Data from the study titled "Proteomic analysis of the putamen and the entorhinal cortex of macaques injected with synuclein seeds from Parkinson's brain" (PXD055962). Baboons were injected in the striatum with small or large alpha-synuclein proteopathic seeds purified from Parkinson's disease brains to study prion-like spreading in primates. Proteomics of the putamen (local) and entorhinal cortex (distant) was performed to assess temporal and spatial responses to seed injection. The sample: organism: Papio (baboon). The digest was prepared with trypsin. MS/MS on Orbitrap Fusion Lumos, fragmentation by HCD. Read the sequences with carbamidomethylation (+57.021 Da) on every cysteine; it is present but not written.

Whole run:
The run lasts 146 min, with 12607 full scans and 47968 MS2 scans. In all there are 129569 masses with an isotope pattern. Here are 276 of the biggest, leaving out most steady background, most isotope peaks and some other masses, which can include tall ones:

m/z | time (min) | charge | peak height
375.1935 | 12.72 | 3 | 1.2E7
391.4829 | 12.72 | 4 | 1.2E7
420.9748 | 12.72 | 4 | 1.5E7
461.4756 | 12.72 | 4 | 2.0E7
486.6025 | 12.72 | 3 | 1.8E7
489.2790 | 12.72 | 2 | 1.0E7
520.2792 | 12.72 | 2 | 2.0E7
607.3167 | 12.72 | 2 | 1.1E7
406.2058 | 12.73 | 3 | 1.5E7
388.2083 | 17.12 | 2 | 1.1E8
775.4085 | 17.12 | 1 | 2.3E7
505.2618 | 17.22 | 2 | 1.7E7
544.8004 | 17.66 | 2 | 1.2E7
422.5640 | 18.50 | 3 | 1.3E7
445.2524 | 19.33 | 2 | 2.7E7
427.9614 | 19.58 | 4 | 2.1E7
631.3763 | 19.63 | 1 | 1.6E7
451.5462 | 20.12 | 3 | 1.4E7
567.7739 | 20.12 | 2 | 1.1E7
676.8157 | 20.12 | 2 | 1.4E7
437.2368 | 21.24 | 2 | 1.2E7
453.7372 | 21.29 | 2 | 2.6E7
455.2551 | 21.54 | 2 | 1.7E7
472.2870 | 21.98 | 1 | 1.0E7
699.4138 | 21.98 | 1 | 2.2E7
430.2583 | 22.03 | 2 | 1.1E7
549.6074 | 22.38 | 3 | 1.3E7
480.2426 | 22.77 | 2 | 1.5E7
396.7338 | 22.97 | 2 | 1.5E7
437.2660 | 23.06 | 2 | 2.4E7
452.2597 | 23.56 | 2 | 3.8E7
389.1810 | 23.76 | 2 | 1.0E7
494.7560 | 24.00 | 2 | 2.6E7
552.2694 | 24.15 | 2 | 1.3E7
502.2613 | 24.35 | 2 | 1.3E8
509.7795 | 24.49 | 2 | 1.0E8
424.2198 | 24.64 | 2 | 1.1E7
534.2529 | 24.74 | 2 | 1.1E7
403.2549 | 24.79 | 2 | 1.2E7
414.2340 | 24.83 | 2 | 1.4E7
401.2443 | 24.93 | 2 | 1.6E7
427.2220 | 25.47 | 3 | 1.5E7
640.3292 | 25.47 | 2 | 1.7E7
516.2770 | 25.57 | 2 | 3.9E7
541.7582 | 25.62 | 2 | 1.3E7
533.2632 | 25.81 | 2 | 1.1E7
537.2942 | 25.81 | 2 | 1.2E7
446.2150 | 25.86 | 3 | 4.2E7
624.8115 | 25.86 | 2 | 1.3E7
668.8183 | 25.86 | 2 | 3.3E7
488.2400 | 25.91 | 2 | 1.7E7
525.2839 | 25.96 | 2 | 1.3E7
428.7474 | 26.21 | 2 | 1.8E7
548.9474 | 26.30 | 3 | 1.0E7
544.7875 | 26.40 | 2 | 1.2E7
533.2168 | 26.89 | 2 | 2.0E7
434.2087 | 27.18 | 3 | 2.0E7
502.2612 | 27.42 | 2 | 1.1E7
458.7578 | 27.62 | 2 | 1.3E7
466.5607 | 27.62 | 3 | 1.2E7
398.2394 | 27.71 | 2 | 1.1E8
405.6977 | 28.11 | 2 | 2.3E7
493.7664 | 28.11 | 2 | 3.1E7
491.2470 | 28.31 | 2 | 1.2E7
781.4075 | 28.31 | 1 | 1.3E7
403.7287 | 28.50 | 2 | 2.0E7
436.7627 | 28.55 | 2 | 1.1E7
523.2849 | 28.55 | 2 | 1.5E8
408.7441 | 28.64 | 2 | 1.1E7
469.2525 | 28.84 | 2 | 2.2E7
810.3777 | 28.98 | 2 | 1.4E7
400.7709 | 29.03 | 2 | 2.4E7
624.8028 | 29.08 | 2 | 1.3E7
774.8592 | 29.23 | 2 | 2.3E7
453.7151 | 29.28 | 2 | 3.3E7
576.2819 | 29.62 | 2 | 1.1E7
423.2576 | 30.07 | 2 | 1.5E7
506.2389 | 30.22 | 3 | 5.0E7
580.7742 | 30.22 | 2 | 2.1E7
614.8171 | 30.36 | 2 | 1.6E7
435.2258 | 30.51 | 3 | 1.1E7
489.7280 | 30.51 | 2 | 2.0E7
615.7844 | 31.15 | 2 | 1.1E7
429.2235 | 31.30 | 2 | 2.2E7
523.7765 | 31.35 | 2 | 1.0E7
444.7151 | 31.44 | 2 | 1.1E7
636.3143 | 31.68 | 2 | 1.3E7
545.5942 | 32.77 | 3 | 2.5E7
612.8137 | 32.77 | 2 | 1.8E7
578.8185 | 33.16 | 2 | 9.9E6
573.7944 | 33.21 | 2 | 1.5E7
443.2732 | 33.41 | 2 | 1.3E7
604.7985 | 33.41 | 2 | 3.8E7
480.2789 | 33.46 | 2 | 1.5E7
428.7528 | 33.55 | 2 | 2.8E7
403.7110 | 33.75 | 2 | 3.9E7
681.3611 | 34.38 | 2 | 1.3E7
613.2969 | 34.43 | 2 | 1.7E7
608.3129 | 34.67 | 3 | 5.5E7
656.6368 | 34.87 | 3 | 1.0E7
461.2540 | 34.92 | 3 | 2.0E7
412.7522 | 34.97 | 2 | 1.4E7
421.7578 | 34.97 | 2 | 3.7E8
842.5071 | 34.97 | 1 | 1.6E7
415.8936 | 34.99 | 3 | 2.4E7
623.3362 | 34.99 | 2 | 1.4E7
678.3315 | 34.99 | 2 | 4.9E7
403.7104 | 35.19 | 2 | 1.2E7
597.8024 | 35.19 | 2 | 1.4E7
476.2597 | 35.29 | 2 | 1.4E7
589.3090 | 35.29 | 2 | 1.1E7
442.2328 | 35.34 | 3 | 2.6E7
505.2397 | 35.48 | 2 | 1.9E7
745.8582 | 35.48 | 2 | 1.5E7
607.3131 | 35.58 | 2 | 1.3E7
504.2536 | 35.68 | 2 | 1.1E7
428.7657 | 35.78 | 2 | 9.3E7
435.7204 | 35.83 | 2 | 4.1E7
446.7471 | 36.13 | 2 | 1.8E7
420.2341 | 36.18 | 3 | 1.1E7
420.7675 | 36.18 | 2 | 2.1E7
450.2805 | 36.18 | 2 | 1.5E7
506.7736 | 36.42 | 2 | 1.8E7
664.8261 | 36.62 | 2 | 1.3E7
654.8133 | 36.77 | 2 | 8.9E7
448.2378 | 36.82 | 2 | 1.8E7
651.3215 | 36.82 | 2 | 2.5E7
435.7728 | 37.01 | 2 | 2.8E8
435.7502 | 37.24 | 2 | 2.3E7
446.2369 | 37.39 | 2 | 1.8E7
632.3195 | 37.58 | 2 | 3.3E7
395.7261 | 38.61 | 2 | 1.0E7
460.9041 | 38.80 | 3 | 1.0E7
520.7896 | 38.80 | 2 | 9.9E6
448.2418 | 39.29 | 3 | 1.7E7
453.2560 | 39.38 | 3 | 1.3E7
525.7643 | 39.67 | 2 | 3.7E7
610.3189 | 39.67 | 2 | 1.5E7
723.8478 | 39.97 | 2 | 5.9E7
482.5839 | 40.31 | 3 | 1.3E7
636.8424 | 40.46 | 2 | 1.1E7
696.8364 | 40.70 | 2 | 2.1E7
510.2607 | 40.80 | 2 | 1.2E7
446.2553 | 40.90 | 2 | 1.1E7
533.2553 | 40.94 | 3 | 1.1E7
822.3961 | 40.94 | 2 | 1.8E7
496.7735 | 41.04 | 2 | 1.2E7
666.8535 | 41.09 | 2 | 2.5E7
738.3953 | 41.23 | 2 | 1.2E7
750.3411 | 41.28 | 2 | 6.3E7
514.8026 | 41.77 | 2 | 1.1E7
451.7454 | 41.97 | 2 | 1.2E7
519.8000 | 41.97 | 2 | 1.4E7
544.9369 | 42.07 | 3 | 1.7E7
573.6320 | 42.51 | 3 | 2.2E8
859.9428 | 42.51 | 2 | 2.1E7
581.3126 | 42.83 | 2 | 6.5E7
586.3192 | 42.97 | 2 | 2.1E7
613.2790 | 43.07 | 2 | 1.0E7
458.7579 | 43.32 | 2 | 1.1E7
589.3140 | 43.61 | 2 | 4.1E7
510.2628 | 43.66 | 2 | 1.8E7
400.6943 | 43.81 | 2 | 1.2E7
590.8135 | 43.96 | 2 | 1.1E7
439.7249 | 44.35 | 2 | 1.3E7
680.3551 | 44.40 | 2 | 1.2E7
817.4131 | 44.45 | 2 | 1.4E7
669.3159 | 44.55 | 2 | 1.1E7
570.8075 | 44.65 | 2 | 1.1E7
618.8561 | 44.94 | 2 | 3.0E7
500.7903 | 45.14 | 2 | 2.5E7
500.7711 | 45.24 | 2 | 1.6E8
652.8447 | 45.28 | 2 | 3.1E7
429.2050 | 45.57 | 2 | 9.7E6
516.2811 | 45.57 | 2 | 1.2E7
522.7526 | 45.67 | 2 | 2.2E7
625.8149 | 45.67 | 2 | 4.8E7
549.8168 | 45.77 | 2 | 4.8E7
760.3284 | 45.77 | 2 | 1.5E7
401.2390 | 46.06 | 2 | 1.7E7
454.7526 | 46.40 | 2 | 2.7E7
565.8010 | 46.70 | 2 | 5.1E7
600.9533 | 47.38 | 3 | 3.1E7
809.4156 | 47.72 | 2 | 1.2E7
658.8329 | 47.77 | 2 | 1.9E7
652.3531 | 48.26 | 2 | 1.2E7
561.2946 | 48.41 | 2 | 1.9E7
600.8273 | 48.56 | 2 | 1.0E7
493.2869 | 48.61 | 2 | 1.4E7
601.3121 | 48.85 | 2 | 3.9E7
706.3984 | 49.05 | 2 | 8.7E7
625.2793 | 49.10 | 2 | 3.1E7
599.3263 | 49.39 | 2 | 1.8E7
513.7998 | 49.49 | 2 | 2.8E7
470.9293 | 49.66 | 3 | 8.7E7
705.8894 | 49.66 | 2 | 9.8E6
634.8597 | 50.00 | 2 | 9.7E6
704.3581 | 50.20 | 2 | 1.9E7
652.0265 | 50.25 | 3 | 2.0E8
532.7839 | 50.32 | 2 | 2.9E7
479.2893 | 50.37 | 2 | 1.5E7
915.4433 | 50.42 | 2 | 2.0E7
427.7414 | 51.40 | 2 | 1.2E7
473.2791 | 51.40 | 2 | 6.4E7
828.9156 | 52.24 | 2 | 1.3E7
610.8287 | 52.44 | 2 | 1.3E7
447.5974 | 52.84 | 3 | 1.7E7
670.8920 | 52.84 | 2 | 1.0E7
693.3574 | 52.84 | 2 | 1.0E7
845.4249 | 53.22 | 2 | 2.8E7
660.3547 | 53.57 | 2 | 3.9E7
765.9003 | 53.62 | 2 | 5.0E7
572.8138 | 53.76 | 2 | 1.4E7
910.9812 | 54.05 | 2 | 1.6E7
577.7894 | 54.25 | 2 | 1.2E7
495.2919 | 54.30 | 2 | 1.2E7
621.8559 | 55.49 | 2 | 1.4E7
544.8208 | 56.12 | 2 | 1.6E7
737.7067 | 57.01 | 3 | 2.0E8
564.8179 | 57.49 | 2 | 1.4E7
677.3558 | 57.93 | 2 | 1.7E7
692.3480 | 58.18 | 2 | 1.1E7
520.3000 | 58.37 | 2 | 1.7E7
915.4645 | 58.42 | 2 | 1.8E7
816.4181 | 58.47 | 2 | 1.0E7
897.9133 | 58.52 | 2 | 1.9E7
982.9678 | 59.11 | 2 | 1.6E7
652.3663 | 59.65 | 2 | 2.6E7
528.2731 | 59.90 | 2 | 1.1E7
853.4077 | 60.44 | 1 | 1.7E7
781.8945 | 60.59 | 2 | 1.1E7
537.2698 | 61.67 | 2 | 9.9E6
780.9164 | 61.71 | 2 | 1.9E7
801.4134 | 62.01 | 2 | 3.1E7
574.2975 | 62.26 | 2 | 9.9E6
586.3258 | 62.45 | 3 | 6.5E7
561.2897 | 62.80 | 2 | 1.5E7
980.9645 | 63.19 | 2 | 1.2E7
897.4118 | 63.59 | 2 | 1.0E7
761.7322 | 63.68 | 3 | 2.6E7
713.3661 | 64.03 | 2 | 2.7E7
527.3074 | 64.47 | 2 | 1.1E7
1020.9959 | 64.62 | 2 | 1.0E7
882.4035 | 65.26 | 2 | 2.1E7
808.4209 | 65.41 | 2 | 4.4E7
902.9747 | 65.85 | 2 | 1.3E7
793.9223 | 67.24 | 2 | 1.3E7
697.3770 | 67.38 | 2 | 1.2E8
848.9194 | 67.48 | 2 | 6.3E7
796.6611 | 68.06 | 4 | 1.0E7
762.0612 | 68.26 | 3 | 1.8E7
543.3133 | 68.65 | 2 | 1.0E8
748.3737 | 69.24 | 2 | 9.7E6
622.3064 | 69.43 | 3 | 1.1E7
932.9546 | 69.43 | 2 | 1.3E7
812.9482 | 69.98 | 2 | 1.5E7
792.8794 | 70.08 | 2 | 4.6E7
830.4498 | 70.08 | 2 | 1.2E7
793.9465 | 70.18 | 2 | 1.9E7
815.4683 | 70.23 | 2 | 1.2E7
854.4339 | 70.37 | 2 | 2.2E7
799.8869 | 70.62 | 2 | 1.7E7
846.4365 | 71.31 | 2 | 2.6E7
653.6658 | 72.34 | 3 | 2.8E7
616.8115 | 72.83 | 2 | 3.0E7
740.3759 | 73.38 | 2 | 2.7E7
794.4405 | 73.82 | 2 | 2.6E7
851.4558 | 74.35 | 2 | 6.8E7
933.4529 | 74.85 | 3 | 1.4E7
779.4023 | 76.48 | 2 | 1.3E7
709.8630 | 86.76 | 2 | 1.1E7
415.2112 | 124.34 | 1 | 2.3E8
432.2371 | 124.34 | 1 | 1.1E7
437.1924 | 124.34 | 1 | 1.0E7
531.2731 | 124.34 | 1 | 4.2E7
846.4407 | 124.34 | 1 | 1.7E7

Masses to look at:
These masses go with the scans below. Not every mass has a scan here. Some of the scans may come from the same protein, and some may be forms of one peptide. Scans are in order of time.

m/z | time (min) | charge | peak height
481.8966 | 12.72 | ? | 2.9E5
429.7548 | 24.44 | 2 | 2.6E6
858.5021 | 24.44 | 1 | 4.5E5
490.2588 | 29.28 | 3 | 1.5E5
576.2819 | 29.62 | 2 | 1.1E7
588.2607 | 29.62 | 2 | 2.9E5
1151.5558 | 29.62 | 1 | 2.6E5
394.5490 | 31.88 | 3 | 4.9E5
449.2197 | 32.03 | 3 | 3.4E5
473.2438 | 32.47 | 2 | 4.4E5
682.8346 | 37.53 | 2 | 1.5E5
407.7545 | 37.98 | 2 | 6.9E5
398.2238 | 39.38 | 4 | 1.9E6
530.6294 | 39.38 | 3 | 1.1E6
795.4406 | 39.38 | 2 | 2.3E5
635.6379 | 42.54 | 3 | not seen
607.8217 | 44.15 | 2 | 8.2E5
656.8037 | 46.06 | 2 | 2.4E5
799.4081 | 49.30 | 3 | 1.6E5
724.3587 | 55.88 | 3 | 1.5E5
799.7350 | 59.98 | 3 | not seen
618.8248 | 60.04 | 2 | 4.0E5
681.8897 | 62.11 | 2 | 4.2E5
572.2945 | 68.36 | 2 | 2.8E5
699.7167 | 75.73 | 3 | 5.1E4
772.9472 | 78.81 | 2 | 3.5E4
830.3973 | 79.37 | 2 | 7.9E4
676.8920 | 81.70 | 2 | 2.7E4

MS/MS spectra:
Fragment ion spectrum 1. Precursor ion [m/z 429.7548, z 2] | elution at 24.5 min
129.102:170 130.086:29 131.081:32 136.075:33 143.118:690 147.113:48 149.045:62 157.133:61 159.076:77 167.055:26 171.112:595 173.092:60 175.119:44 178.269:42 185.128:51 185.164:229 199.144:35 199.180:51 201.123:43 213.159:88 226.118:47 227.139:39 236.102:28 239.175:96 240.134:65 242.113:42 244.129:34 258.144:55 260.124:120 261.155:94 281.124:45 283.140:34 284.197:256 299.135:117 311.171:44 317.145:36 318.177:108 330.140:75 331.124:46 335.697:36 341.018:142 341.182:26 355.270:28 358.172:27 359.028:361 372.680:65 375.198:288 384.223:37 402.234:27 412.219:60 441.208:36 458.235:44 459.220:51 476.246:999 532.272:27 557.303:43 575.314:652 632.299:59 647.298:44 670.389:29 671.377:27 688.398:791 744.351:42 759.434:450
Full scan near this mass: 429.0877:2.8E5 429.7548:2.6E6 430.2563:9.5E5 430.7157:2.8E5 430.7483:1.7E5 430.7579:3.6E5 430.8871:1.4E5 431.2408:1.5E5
Peak assignments: 147.113: y1+ +K, 261.155: y2+ +N, 318.177: y3+ +G, 375.198: y4+ +G, 476.246: y5+ +T, 575.314: y6+ +V, 688.398: y7+ +L, 759.434: y8+ +A, 171.112: b2+ +VA, 284.197: b3+ +L, 129.102: y1-H2O+, 130.086: y1-NH3+, 244.129: y2-NH3+, 358.172: y4-NH3+, 458.235: y5-H2O+, 459.220: y5-NH3+, 557.303: y6-H2O+, 670.389: y7-H2O+, 671.377: y7-NH3+, 335.697: y7-H2O++, 143.118: a2+, 131.081: int TG-CO, 157.133: int AL-CO, 159.076: int TG, 185.128: int AL, 185.164: int LV-CO, 201.123: int VT, 213.159: int LV, 240.134: int VTG-H2O, 258.144: int VTG, 330.140: int TGGN
Proposed peptide: VALVTGGNK, almost certain, 99%
Protein: Carbonyl reductase [NADPH] 1 (CBR1, A0A8I5MZG4, Papio anubis)

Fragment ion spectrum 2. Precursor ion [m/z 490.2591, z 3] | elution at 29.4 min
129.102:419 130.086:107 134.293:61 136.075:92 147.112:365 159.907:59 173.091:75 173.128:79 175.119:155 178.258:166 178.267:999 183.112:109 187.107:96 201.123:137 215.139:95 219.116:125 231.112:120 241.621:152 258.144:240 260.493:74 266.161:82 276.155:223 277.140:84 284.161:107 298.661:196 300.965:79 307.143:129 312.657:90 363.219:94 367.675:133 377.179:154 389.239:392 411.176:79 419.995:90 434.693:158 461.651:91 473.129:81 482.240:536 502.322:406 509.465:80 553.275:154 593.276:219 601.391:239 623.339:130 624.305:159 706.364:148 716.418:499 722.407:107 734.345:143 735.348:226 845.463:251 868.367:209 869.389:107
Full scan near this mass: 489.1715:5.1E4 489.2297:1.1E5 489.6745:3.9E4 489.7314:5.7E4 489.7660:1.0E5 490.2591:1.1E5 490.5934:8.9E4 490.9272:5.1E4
Peak assignments: 147.112: y1+ +K, 276.155: y2+ +E, 389.239: y3+ +L, 502.322: y4+ +L, 601.391: y5+ +V, 716.418: y6+ +D, 845.463: y7+ +E, 266.161: b2+ +KH, 482.240: b4+ +TD, 241.621: b4++, 553.275: b5+ +A, 277.140: b5++, 624.305: b6+ +A, 312.657: b6++, 377.179: b7++ +E, 434.693: b8++ +D, 129.102: y1-H2O+, 130.086: y1-NH3+, 258.144: y2-H2O+, 735.348: b7-H2O+
Proposed peptide: KHTDAAEDVLLEK, almost certain, 99%
Protein: 3-hydroxyisobutyryl-CoA hydrolase (HIBCH, A0A8I5R046, Papio anubis)

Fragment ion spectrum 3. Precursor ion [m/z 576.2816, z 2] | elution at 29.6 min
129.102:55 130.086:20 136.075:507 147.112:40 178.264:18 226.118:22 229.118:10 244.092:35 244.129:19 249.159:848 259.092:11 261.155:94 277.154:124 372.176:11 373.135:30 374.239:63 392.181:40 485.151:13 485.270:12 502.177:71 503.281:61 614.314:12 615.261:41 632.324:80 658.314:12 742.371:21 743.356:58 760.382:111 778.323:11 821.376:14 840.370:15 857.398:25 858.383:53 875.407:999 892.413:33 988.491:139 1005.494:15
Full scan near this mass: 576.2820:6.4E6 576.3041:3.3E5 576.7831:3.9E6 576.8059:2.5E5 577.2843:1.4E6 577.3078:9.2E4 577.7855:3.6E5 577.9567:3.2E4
Peak assignments: 147.112: y1+ +K, 261.155: y2+ +N, 374.239: y3+ +L, 503.281: y4+ +E, 632.324: y5+ +E, 760.382: y6+ +Q, 875.407: y7+ +D, 988.491: y8+ +I, 277.154: b2+ +YI, 392.181: b3+ +D, 778.323: b6+ +QEE, 129.102: y1-H2O+, 130.086: y1-NH3+, 244.129: y2-NH3+, 485.270: y4-H2O+, 614.314: y5-H2O+, 742.371: y6-H2O+, 743.356: y6-NH3+, 857.398: y7-H2O+, 858.383: y7-NH3+, 249.159: a2+, 229.118: int ID, 244.092: int DQ, 259.092: int EE, 372.176: int EEL, 373.135: int DQE, 502.177: int DQEE, 136.075: immonium Y
Proposed peptide: YIDQEELNK, almost certain, 99%
Protein: Heat shock protein 90 alpha family class A member 1 (HSP90AA1, A0A096NJT7, Papio anubis)

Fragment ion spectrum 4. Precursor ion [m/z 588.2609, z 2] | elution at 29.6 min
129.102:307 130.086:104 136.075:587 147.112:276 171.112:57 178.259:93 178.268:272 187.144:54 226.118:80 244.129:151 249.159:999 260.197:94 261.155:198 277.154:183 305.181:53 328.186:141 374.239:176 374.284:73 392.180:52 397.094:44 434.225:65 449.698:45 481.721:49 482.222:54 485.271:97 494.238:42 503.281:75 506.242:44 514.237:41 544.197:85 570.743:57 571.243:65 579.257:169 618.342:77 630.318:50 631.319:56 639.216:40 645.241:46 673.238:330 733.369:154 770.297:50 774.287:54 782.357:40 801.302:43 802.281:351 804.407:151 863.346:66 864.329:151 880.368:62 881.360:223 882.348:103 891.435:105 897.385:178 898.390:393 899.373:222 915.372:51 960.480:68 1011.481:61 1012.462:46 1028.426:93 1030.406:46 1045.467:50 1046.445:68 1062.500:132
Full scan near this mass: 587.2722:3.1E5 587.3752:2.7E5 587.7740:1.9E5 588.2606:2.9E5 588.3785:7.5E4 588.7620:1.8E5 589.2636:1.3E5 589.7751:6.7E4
Against scan 3, the neutral mass is about 23.96 Da heavier. Recurring here: scan 3's b2+, y1+, y2+, y3+ and y4+. Moved by the same mass: scan 3's b6+ to 802.281, y7+ to 899.373.
Peak assignments: 147.112: y1+ +K, 261.155: y2+ +N, 374.239: y3+ +L, 503.281: y4+ +E, 899.373: y7+ +D(+23.96)QE, 277.154: b2+ +YI, 544.197: b4+ +D(+23.96)Q, 673.238: b5+ +E, 802.281: b6+ +E, 915.372: b7+ +L, 129.102: y1-H2O+, 130.086: y1-NH3+, 244.129: y2-NH3+, 485.271: y4-H2O+, 881.360: y7-H2O+, 882.348: y7-NH3+, 249.159: a2+, 645.241: a5+, 774.287: a6+, 579.257: precursor-H2O++, 397.094: int D(+23.96)QE, 136.075: immonium Y
Proposed peptide: YIDQEELNK plus an aluminium ion in place of three protons (+23.958 Da), site not determined, highly likely, 90%
Protein: Heat shock protein 90 alpha family class A member 1 (HSP90AA1, A0A096NJT7, Papio anubis)

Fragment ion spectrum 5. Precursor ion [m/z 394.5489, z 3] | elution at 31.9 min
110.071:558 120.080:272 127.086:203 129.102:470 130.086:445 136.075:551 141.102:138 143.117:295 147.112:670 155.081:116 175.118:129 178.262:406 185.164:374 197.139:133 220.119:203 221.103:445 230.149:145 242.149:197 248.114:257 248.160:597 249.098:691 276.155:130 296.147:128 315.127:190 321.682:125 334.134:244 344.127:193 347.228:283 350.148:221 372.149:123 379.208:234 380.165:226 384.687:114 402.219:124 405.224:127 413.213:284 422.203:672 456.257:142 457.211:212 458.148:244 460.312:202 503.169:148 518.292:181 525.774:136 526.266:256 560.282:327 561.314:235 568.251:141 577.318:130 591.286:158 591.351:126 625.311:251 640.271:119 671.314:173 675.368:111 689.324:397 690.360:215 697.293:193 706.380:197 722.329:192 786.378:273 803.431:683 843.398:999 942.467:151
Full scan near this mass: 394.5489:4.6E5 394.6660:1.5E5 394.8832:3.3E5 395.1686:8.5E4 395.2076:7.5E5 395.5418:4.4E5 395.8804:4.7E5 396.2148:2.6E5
Peak assignments: 147.112: y1+ +K, 248.160: y2+ +T, 347.228: y3+ +V, 460.312: y4+ +L, 591.351: y5+ +M, 706.380: y6+ +D, 803.431: y7+ +P, 402.219: y7++, 242.149: b2+ +LQ, 379.208: b3+ +H, 591.286: b5+ +PD, 296.147: b5++, 722.329: b6+ +M, 129.102: y1-H2O+, 130.086: y1-NH3+, 230.149: y2-H2O+, 525.774: y9-H2O++, 526.266: y9-NH3++, 344.127: int PDM, 457.211: int PDML, 110.071: immonium H
Proposed peptide: LQHPDMLVTK, almost certain, 99%
Protein: Erythrocyte membrane protein band 4.1 like 1 (EPB41L1, A0A2I3M5V1, Papio anubis)
Further peaks fit a co-eluting peptide: AGLVGPEFHEK (3+, m/z 395.21): 276.155: y2+, 413.213: y3+, 560.282: y4+, 689.324: y5+, 786.378: y6+, 843.398: y7+, 942.467: y8+

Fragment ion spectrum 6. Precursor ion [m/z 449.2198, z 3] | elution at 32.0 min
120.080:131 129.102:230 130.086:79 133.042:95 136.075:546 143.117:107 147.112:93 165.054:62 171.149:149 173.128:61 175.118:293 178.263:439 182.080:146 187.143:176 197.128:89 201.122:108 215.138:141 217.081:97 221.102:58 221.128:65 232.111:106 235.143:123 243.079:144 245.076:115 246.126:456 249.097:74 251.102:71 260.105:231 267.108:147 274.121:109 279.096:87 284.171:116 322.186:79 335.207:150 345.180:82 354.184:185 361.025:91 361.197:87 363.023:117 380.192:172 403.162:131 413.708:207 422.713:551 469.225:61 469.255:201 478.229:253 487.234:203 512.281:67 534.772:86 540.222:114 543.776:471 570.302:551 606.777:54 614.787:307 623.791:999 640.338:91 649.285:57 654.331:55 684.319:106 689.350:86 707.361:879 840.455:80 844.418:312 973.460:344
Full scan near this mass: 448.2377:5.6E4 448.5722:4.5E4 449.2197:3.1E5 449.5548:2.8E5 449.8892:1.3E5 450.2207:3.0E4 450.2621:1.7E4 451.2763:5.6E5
Peak assignments: 175.118: y1+ +R, 322.186: y2+ +F, 469.255: y3+ +F, 570.302: y4+ +T, 707.361: y5+ +H, 354.184: y5++, 844.418: y6+ +H, 422.713: y6++, 973.460: y7+ +E, 487.234: y7++, 543.776: y8++ +I, 623.791: y9++ +C, 260.105: b2+ +VC, 689.350: y5-H2O+, 345.180: y5-H2O++, 413.708: y6-H2O++, 478.229: y7-H2O++, 534.772: y8-H2O++, 614.787: y9-H2O++, 232.111: a2+, 246.126: int CI-CO, 249.097: int EH-H2O, 267.108: int EH, 274.121: int CI, 380.192: int IEH, 403.162: int CIE, 540.222: int CIEH, 120.080: immonium F, 133.042: immonium C(cam)
Proposed peptide: VCIEHHTFFR, almost certain, 99%
Protein: Erythrocyte membrane protein band 4.1 like 1 (EPB41L1, A0A2I3M5V1, Papio anubis)

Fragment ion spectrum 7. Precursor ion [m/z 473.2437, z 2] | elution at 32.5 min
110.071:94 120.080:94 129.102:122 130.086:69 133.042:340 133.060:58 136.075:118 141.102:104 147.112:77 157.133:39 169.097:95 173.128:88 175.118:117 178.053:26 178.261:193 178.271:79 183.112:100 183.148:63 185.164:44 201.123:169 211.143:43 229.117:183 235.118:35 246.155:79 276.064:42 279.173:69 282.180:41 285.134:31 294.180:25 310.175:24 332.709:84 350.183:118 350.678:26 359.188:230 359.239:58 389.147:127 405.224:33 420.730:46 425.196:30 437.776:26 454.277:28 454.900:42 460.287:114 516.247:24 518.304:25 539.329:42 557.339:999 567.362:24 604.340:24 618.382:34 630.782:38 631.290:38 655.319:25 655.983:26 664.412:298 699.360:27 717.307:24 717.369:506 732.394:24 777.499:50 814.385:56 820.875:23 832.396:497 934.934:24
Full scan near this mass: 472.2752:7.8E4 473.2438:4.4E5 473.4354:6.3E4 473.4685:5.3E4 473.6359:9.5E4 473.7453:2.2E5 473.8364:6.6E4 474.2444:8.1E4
Peak assignments: 175.118: y1+ +R, 246.155: y2+ +A, 359.239: y3+ +L, 460.287: y4+ +T, 557.339: y5+ +P, 279.173: y5++, 717.369: y6+ +C, 359.188: y6++, 832.396: y7+ +D, 229.117: b2+ +ID, 389.147: b3+ +C, 539.329: y5-H2O+, 699.360: y6-H2O+, 350.183: y6-H2O++, 350.678: y6-NH3++, 814.385: y7-H2O+, 201.123: a2+, 276.064: int DC, 133.042: immonium C(cam)
Proposed peptide: IDCPTLAR, almost certain, 99%
Protein: Phosphodiesterase (PDE2A, A0A2I3MVC2, Papio anubis)
Further peaks fit a co-eluting peptide: APLPLGHIK (2+, m/z 473.30): 147.112: y1+, 169.097: b2+, 282.180: b3+, 454.277: y4+, 567.362: y5+, 664.412: y6+, 777.499: y7+

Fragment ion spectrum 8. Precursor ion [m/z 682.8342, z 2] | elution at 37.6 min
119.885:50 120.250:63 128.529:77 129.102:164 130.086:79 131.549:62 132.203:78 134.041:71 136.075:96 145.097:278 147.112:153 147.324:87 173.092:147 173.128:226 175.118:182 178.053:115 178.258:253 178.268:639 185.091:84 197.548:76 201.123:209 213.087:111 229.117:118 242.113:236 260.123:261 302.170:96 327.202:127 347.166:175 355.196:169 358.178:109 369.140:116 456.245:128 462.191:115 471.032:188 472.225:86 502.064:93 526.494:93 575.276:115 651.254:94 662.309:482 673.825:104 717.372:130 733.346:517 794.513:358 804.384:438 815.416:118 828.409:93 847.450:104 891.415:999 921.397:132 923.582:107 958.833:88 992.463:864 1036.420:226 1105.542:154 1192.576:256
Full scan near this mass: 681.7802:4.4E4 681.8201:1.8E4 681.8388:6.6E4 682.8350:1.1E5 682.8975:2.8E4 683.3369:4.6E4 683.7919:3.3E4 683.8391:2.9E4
Peak assignments: 175.118: y1+ +R, 347.166: y3+ +GN(+0.98), 462.191: y4+ +D, 575.276: y5+ +I, 662.309: y6+ +S, 733.346: y7+ +A, 804.384: y8+ +A, 891.415: y9+ +S, 992.463: y10+ +T, 1105.542: y11+ +L, 1192.576: y12+ +S, 173.092: b2+ +TA, 260.123: b3+ +S, 242.113: b3-H2O+, 355.196: b4-H2O+, 456.245: b5-H2O+, 145.097: a2+, 673.825: precursor-H2O++, 173.128: int SL-CO, 201.123: int SL, 229.117: int ID, 302.170: int SLT
Proposed peptide: TASLTSAASIDGN(+0.98)R, almost certain, 98%
Protein: Protein NDRG2 (NDRG2, A0A096NNN1, Papio anubis)

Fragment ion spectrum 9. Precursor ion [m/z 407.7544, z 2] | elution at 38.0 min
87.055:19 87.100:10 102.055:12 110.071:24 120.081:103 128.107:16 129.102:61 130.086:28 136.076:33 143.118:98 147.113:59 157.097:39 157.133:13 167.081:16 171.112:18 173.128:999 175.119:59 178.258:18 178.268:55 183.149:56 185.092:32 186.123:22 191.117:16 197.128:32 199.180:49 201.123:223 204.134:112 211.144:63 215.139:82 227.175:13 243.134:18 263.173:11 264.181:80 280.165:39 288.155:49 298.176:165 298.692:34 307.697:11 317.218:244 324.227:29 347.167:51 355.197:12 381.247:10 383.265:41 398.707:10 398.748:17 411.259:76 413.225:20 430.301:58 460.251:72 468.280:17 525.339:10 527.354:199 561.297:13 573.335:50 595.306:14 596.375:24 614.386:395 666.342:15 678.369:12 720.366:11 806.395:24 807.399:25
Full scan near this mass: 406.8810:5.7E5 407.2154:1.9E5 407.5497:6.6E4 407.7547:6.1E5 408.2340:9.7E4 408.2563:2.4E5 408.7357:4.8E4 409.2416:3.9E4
Peak assignments: 147.113: y1+ +K, 204.134: y2+ +G, 317.218: y3+ +I, 430.301: y4+ +I, 527.354: y5+ +P, 264.181: y5++, 614.386: y6+ +S, 307.697: y6++, 201.123: b2+ +SL, 288.155: b3+ +S, 129.102: y1-H2O+, 130.086: y1-NH3+, 186.123: y2-H2O+, 596.375: y6-H2O+, 298.692: y6-H2O++, 173.128: a2+, 398.748: precursor-H2O++, 143.118: int IG-CO, 157.097: int SP-CO, 167.081: int SP-H2O, 171.112: int IG, 183.149: int PI-CO, 185.092: int SP, 199.180: int II-CO, 211.144: int PI, 227.175: int II, 280.165: int LSP-H2O, 298.176: int LSP, 324.227: int PII, 381.247: int PIIG, 411.259: int LSPI
Proposed peptide: SLSPIIGK, almost certain, 99%
Protein: Erythrocyte membrane protein band 4.1 like 1 (EPB41L1, A0A2I3M5V1, Papio anubis)

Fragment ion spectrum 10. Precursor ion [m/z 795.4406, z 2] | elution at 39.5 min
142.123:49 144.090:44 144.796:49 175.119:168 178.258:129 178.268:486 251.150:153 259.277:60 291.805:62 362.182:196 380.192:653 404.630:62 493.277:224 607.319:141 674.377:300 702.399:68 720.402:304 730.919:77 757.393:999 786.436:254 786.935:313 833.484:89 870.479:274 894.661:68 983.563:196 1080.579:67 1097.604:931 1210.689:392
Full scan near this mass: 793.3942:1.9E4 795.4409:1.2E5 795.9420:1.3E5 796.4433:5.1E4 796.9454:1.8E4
Peak assignments: 175.119: y1+ +R, 757.393: y6+, 870.479: y7+ +I, 983.563: y8+ +L, 1097.604: y9+ +N, 1210.689: y10+ +I, 674.377: y11++ +H, 730.919: y12++ +L, 380.192: b3+ +ELH, 493.277: b4+ +I, 607.319: b5+ +N, 720.402: b6+ +L, 833.484: b7+ +I, 1080.579: y9-NH3+, 362.182: b3-H2O+, 786.436: precursor-H2O++, 251.150: int LH, 786.935: precursor-H2O++ M+1
Proposed peptide: ELHINLIPNKQDR, almost certain, 99%
Protein: Heat shock protein 90 alpha family class A member 1 (HSP90AA1, A0A096NJT7, Papio anubis)

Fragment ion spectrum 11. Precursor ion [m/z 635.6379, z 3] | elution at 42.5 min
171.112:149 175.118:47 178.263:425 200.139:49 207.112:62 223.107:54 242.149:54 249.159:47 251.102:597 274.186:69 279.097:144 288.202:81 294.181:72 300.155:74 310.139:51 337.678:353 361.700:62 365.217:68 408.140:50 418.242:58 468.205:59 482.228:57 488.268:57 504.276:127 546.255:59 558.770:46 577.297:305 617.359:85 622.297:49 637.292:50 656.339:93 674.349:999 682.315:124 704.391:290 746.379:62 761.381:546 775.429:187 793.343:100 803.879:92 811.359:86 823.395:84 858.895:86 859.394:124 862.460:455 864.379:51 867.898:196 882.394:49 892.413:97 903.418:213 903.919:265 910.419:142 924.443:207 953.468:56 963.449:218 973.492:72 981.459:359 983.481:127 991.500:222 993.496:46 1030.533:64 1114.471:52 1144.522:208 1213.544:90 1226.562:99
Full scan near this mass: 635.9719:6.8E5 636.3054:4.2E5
Peak assignments: 294.181: y2+ +FK, 365.217: y3+ +A, 577.297: y5+ +PD, 674.349: y6+ +P, 337.678: y6++, 761.381: y7+ +S, 924.443: y8+ +Y, 1226.562: y12+, 682.315: y13++ +H, 867.898: y16++ +ELE, 903.418: y17++ +A, 171.112: b2+ +VA, 300.155: b3+ +E, 823.395: b8+, 910.419: b9+ +S, 981.459: b10+ +A, 1144.522: b11+ +Y, 656.339: y6-H2O+, 858.895: y16-H2O++, 859.394: y16-NH3++, 892.413: b9-H2O+, 963.449: b10-H2O+, 482.228: b10-H2O++, 1213.544: b12-H2O+, 953.468: a10+, 223.107: int YS-CO, 251.102: int YS, 310.139: int PPD, 903.919: y17++ M+1
Proposed peptide: VAELEHGSSAYSPPDAFK, almost certain, 99%
Protein: Neuronal pentraxin receptor (NPTXR, A0A096NK41, Papio anubis)
Further peaks fit a co-eluting peptide: DYESASLTEVR (2+, m/z 635.30): 175.118: y1+, 274.186: y2+, 279.097: b2+, 408.140: b3+, 504.276: y4+, 617.359: y5+, 704.391: y6+, 775.429: y7+, 862.460: y8+, 991.500: y9+

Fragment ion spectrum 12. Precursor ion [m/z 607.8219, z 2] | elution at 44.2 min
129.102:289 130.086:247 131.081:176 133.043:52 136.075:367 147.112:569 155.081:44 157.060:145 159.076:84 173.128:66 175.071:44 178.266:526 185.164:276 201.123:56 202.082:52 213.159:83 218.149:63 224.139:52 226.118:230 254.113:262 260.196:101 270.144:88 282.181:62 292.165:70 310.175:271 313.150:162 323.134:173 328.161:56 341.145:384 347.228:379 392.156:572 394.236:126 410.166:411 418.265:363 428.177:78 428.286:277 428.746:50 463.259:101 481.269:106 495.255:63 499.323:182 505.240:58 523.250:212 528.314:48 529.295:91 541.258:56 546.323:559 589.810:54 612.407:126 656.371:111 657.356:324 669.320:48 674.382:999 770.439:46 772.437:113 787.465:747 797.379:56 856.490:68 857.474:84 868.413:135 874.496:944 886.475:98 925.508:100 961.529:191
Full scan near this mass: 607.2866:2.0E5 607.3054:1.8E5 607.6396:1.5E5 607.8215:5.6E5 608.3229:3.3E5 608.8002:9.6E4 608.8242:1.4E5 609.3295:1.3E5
Peak assignments: 147.112: y1+ +K, 260.196: y2+ +L, 347.228: y3+ +S, 418.265: y4+ +A, 546.323: y5+ +Q, 674.382: y6+ +Q, 787.465: y7+ +L, 394.236: y7++, 874.496: y8+ +S, 961.529: y9+ +S, 481.269: y9++, 254.113: b3+ +(-17.03)-QAA, 341.145: b4+ +S, 428.177: b5+ +S, 541.258: b6+ +L, 669.320: b7+ +Q, 797.379: b8+ +Q, 868.413: b9+ +A, 129.102: y1-H2O+, 130.086: y1-NH3+, 528.314: y5-H2O+, 529.295: y5-NH3+, 656.371: y6-H2O+, 657.356: y6-NH3+, 770.439: y7-NH3+, 856.490: y8-H2O+, 857.474: y8-NH3+, 428.746: y8-H2O++, 323.134: b4-H2O+, 410.166: b5-H2O+, 523.250: b6-H2O+, 155.081: a2+, 226.118: a3+, 313.150: a4+, 131.081: int AS-CO, 157.060: int SS-H2O, 159.076: int AS, 173.128: int SL-CO, 175.071: int SS, 201.123: int SL, 328.161: int QQA
Proposed peptide: (-17.03)-QAASSLQQASLK, almost certain, 99%
Protein: Stress-70 protein, mitochondrial (A0A096MUK6, Papio anubis)

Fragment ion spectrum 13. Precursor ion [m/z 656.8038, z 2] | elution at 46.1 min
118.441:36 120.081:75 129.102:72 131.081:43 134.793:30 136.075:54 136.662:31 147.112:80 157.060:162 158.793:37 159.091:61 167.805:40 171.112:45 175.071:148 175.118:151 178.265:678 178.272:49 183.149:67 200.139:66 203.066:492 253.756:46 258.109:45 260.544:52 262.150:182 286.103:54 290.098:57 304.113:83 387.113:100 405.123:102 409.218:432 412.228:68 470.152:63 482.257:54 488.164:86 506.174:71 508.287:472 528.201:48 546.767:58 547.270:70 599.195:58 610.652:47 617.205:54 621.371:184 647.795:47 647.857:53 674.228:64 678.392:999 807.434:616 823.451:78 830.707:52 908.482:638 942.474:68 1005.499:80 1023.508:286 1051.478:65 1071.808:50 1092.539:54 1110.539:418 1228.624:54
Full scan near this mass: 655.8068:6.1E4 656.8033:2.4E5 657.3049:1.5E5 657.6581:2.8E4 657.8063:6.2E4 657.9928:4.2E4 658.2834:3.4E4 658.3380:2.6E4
Peak assignments: 175.118: y1+ +R, 262.150: y2+ +S, 409.218: y3+ +F, 508.287: y4+ +V, 621.371: y5+ +L, 678.392: y6+ +G, 807.434: y7+ +E, 908.482: y8+ +T, 1023.508: y9+ +D, 1110.539: y10+ +S, 203.066: b2+ +SD, 290.098: b3+ +S, 405.123: b4+ +D, 506.174: b5+ +T, 1005.499: y9-H2O+, 1092.539: y10-H2O+, 546.767: y10-H2O++, 387.113: b4-H2O+, 488.164: b5-H2O+, 617.205: b6-H2O+, 674.228: b7-H2O+, 175.071: a2+, 647.795: precursor-H2O++, 171.112: int GL, 286.103: int SDT-H2O, 304.113: int SDT, 120.081: immonium F, 547.270: y10-H2O++ M+1
Proposed peptide: SDSDTEGLVFSR, almost certain, 99%
Protein: Erythrocyte membrane protein band 4.1 like 1 (EPB41L1, A0A2I3M5V1, Papio anubis)

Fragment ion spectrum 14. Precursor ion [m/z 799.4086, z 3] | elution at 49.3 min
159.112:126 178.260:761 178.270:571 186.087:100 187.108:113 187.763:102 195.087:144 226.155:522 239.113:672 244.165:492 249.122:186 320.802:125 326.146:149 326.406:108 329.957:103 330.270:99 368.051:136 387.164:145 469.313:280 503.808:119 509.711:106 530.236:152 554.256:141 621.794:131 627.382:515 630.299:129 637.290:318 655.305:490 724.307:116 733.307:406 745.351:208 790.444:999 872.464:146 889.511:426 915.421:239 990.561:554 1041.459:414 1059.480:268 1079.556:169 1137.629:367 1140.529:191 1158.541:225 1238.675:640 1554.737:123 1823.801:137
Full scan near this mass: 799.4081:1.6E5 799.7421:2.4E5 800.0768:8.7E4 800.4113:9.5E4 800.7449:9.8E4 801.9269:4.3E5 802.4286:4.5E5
Peak assignments: 244.165: y2+ +PK, 469.313: y4+ +PK, 627.382: y6+ +GT, 790.444: y7+ +Y, 889.511: y8+ +V, 990.561: y9+ +T, 1137.629: y10+ +F, 1238.675: y11+ +T, 1079.556: y20++, 239.113: b2+ +TH, 326.146: b3+ +S, 554.256: b5+ +VE, 655.305: b6+ +T, 915.421: b8+ +PY, 1059.480: b10+ +GS, 530.236: b10++, 1158.541: b11+ +V, 630.299: b12++ +T, 226.155: y2-H2O+, 637.290: b6-H2O+, 1041.459: b10-H2O+, 1140.529: b11-H2O+, 745.351: b14-H2O++, 159.112: int SV-CO, 187.108: int SV, 249.122: int TF
Proposed peptide: THSVETPYGSVTFTVYGTPKPK, almost certain, 99%
Protein: Protein NDRG2 (NDRG2, A0A096NNN1, Papio anubis)

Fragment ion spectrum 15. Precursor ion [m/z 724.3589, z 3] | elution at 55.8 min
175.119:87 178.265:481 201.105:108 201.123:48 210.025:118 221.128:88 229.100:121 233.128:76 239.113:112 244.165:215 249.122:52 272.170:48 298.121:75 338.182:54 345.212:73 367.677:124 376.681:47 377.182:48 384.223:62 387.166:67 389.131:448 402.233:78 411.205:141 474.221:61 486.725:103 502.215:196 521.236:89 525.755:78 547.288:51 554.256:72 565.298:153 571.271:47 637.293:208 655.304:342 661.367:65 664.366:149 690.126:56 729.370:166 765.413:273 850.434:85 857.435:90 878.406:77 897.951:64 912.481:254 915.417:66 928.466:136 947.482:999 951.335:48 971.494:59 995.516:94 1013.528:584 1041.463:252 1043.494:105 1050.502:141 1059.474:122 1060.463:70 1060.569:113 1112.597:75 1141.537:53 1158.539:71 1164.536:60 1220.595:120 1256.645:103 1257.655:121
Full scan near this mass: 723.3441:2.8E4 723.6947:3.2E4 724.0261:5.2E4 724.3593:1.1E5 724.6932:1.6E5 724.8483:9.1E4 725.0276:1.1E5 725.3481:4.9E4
Relative to scan 14, the neutral mass is about 225.15 Da lighter. Recurring here: that scan's b2+, b5+, b6+, b8+, b10+, b11+ and y2+. Moved by the same mass: scan 14's y6+ to 402.233 (y4+ here), y7+ to 565.298 (y5+ here), y8+ to 664.366 (y6+ here), y9+ to 765.413 (y7+ here), y10+ to 912.481 (y8+ here).
Peak assignments: 244.165: y2+ +PK, 345.212: y3+ +T, 402.233: y4+ +G, 565.298: y5+ +Y, 664.366: y6+ +V, 765.413: y7+ +T, 912.481: y8+ +F, 1013.528: y9+ +T, 1112.597: y10+ +V, 1256.645: y12+ +GS, 239.113: b2+ +TH, 554.256: b5+ +SVE, 655.304: b6+ +T, 376.681: b7++ +P, 915.417: b8+ +Y, 486.725: b9++ +G, 1059.474: b10+ +S, 1158.539: b11+ +V, 384.223: y4-H2O+, 547.288: y5-H2O+, 995.516: y9-H2O+, 637.293: b6-H2O+, 367.677: b7-H2O++, 1041.463: b10-H2O+, 521.236: b10-H2O++, 201.123: int VT, 221.128: int TF-CO, 249.122: int TF, 1257.655: y12+ M+1
Proposed peptide: THSVETPYGSVTFTVYGTPK, almost certain, 99%
Protein: Protein NDRG2 (NDRG2, A0A096NNN1, Papio anubis)

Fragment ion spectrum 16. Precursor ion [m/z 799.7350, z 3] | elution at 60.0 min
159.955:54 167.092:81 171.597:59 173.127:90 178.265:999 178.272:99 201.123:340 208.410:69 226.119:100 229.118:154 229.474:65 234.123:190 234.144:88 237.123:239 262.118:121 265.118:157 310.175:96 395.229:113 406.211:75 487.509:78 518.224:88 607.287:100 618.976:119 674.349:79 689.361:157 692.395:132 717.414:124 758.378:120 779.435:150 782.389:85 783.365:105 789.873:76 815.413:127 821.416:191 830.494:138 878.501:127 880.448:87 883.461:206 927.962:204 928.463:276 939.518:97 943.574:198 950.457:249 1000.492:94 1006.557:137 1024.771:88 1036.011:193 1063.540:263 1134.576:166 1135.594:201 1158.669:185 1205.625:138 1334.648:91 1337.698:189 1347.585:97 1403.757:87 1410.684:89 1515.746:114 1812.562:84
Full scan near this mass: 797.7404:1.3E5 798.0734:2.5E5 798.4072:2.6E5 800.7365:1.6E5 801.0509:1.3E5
Peak assignments: 939.518: y8+, 1515.746: y13+, 758.378: y13++, 927.962: y16++ +PEL, 1134.576: y21++, 229.118: b2+ +EV, 310.175: b3-H2O+, 201.123: a2+, 928.463: y16++ M+1
Proposed peptide: EVVAGSPELGQDFEHVSVLQEK, about even, 60% or none of these, about even, 40%
Protein: Spectrin beta, non-erythrocytic 4 (SPTBN4, A0A0A0MV35, Papio anubis), if the peptide is right
Further peaks fit a co-eluting peptide: SAGPQSQLLASVIAEK (2+, m/z 799.94): 717.414: y7+, 830.494: y8+, 943.574: y9+, 1158.669: y11+

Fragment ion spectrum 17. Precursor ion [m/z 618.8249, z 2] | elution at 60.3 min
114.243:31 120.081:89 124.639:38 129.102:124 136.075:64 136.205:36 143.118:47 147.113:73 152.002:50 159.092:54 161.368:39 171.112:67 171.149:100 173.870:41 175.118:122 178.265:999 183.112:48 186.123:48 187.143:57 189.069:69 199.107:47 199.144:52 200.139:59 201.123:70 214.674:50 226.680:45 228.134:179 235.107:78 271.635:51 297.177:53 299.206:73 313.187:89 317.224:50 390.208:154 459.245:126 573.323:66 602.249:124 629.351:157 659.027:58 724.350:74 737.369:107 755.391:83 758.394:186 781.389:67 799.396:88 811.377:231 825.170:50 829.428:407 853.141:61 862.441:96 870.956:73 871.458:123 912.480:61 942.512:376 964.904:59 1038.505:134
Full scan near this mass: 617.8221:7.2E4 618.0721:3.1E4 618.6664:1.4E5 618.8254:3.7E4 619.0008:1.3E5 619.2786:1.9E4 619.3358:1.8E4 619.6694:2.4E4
Peak assignments: 175.118: y1+ +R, 724.350: y6+, 811.377: y7+ +S, 1038.505: y9+ +NI, 199.144: b2+ +VV, 313.187: b3+ +N, 171.149: a2+
Proposed peptide: VVNISSMMSLR, highly likely, 90%
Protein: Carbonyl reductase [NADPH] 1 (CBR1, A0A8I5MZG4, Papio anubis)
Further peaks fit a co-eluting peptide: IGGVQQDTILAEGLHFR (3+, m/z 618.67): 171.112: b2+, 228.134: b3+, 459.245: y3+, 629.351: y5+, 758.394: y6+, 799.396: b8+, 829.428: y7+, 912.480: b9+, 942.512: y8+

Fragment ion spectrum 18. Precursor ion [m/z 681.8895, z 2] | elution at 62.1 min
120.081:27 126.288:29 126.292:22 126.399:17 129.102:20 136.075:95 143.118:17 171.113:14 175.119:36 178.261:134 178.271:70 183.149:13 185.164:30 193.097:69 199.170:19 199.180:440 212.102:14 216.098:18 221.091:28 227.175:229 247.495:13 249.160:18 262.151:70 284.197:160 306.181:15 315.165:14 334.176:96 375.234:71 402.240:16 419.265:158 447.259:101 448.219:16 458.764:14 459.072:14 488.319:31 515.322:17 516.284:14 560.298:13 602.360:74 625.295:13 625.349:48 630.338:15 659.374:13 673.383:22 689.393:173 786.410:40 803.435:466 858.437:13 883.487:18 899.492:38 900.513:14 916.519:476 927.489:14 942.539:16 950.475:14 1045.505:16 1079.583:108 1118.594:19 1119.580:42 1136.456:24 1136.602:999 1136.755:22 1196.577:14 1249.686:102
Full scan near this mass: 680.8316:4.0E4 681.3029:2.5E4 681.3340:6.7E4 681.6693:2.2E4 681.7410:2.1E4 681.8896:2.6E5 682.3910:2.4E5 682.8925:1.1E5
Peak assignments: 175.119: y1+ +R, 262.151: y2+ +S, 375.234: y3+ +L, 488.319: y4+ +I, 602.360: y5+ +N, 689.393: y6+ +S, 803.435: y7+ +N, 916.519: y8+ +L, 458.764: y8++, 1079.583: y9+ +Y, 1136.602: y10+ +G, 1249.686: y11+ +L, 625.349: y11++, 227.175: b2+ +IL, 284.197: b3+ +G, 447.259: b4+ +Y, 786.410: y7-NH3+, 899.492: y8-NH3+, 1118.594: y10-H2O+, 1119.580: y10-NH3+, 560.298: y10-NH3++, 858.437: b8-NH3+, 199.180: a2+, 419.265: a4+, 673.383: precursor-NH3++, 143.118: int LG-CO, 171.113: int LG, 193.097: int GY-CO, 221.091: int GY, 315.165: int LNS, 334.176: int LGY, 448.219: int GYLN, 136.075: immonium Y
Proposed peptide: ILGYLNSNILSR, almost certain, 99%
Protein: Transporter (SLC6A17, A0A096N2L2, Papio anubis)

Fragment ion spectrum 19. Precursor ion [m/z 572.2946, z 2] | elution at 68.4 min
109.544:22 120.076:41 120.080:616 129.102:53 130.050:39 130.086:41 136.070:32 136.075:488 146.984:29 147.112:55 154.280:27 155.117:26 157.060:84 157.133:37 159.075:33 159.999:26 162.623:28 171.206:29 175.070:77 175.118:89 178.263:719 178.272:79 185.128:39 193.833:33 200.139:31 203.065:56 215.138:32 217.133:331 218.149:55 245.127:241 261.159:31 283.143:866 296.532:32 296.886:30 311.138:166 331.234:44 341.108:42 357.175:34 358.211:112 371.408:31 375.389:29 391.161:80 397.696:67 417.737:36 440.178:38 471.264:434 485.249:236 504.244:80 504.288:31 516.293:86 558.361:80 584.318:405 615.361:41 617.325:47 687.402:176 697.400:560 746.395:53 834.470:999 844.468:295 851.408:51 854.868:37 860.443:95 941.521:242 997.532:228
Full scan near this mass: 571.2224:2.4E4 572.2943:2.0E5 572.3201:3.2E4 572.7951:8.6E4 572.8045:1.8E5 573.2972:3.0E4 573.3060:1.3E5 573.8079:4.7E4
Peak assignments: 175.118: y1+ +R, 485.249: y3+ +FY, 584.318: y4+ +V, 697.400: y5+ +L, 844.468: y6+ +F, 941.521: y7+ +P, 471.264: y7++, 203.065: b2+ +SD, 175.070: a2+, 358.211: int PFL, 120.080: immonium F, 136.075: immonium Y
Proposed peptide: SDPFLVFYR, almost certain, 99%
Protein: Copine-5 (CPNE5, A0A096NHT0, Papio anubis)
Further peaks fit a co-eluting peptide: FYFENLLAK (2+, m/z 572.80): 147.112: y1+, 218.149: y2+, 311.138: b2+, 331.234: y3+, 558.361: y5+, 687.402: y6+, 834.470: y7+, 997.532: y8+

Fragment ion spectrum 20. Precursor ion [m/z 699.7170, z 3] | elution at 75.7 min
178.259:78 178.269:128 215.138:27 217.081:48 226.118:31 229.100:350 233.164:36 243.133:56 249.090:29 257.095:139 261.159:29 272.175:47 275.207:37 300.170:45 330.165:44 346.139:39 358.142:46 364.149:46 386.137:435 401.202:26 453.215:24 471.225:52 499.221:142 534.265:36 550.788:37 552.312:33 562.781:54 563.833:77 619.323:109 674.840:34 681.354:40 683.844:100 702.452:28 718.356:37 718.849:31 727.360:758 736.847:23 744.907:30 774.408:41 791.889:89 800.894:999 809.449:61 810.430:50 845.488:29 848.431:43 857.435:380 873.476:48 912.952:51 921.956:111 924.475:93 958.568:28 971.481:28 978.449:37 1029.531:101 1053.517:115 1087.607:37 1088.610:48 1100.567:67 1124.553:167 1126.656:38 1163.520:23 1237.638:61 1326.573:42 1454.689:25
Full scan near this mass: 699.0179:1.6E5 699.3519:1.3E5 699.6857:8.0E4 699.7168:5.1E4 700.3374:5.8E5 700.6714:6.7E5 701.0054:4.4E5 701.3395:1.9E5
Peak assignments: -
Proposed peptide: unassigned

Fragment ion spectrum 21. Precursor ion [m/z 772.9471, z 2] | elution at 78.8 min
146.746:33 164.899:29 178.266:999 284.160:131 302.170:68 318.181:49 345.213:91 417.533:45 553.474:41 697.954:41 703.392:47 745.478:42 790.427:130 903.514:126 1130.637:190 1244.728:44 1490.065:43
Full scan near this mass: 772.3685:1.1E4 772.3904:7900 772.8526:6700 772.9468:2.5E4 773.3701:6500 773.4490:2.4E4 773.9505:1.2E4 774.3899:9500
Peak assignments: 345.213: y3+ +PTK, 703.392: y7+, 790.427: y8+ +S, 903.514: y9+ +L, 1130.637: y11+ +NI, 302.170: b3+ +STL, 284.160: b3-H2O+
Proposed peptide: STLLNILSGLSTPTK, highly likely, 90%
Protein: ATP binding cassette subfamily A member 8 (ABCA8, A0A096NU20, Papio anubis)

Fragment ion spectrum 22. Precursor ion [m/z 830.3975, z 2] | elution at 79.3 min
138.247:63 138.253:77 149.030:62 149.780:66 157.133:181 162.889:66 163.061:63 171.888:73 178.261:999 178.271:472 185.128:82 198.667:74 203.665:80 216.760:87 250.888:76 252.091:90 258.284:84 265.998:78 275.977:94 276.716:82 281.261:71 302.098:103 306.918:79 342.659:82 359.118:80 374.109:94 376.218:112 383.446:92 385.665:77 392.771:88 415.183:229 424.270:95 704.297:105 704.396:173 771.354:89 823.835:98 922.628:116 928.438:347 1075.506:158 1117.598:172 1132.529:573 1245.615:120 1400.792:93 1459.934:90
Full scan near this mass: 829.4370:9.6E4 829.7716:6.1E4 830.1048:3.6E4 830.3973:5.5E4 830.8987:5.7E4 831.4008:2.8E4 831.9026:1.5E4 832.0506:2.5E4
Peak assignments: 376.218: y4+, 928.438: y8+, 1075.506: y9+ +F, 1132.529: y10+ +G, 1245.615: y11+ +L, 185.128: b2+ +LA, 415.183: b4+ +DD, 157.133: a2+, 302.098: int ADD
Proposed peptide: LADDLGFEFFEASAK, highly likely, 90%
Protein: Ras-related protein Rab-3 (RAB3D, A0A2I3MXN8, Papio anubis)

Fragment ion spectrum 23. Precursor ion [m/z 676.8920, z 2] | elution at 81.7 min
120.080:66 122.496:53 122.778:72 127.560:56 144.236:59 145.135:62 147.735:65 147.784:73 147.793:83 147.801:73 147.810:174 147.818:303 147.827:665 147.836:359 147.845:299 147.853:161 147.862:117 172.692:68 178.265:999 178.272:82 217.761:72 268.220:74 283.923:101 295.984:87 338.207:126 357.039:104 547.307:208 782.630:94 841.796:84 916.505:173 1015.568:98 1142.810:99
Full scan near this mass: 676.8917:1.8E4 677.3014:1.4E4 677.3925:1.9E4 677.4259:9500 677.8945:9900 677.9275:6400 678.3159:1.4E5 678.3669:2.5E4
Peak assignments: 547.307: y5+, 916.505: y8+ +QQL, 1015.568: y9+ +V, 338.207: b3+ +(-17.03)-QLL
Proposed peptide: (-17.03)-QLLVQQLGLTEK, highly likely, 90%
Protein: Rho guanine nucleotide exchange factor 12 (ARHGEF12, A0A2I3MRR9, Papio anubis)

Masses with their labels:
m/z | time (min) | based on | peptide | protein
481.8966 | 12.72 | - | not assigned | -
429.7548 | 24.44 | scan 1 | VALVTGGNK | CBR1
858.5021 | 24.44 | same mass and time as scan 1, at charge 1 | VALVTGGNK | CBR1
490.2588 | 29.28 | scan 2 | KHTDAAEDVLLEK | HIBCH
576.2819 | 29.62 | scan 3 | YIDQEELNK | HSP90AA1
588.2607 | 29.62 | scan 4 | YIDQEELNK and an aluminium ion in place of three protons (+23.958 Da), position not fixed by the fragments | HSP90AA1
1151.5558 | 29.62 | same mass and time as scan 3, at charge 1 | YIDQEELNK | HSP90AA1
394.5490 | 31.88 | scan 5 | LQHPDMLVTK | EPB41L1
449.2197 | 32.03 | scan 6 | VCIEHHTFFR | EPB41L1
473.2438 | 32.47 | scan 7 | IDCPTLAR | PDE2A
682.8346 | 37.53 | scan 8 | TASLTSAASIDGN(+0.98)R | NDRG2
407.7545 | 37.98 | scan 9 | SLSPIIGK | EPB41L1
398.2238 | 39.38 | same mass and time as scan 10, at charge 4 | ELHINLIPNKQDR | HSP90AA1
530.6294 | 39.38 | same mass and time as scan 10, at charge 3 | ELHINLIPNKQDR | HSP90AA1
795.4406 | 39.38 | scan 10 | ELHINLIPNKQDR | HSP90AA1
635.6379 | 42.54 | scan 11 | VAELEHGSSAYSPPDAFK | NPTXR
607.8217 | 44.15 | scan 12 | (-17.03)-QAASSLQQASLK | Stress-70 protein, mitochondrial (A0A096MUK6)
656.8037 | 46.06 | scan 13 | SDSDTEGLVFSR | EPB41L1
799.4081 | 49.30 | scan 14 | THSVETPYGSVTFTVYGTPKPK | NDRG2
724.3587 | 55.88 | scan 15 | THSVETPYGSVTFTVYGTPK | NDRG2
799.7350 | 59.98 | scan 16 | EVVAGSPELGQDFEHVSVLQEK (uncertain) | SPTBN4, if the peptide is right
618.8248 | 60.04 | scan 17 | VVNISSMMSLR | CBR1
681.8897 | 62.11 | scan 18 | ILGYLNSNILSR | SLC6A17
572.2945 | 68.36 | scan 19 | SDPFLVFYR | CPNE5
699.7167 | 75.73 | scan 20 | not assigned | -
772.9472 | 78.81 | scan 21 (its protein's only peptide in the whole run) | STLLNILSGLSTPTK | ABCA8 (rests on one peptide)
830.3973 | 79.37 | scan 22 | LADDLGFEFFEASAK | RAB3D
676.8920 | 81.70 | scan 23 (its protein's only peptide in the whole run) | (-17.03)-QLLVQQLGLTEK | ARHGEF12 (rests on one peptide)

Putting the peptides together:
- Scans 1 and 17: 2 peptides of Carbonyl reductase [NADPH] 1 (CBR1, A0A8I5MZG4, Papio anubis). These scans cover residues 140-148 and 268-278 of its 410 residues.
- Scans 3, 4 and 10: 2 peptides of Heat shock protein 90 alpha family class A member 1 (HSP90AA1, A0A096NJT7, Papio anubis). These scans cover residues 75-87 and 285-293 of its 733 residues.
- Scans 5, 6, 9 and 13: 4 peptides of Erythrocyte membrane protein band 4.1 like 1 (EPB41L1, A0A2I3M5V1, Papio anubis). These scans cover residues 366-375, 1327-1338, 1460-1467 and 1529-1538 of its 1559 residues.
- Scans 8, 14 and 15: 3 peptides of Protein NDRG2 (NDRG2, A0A096NNN1, Papio anubis). These scans cover residues 40-61 and 330-343 of its 371 residues.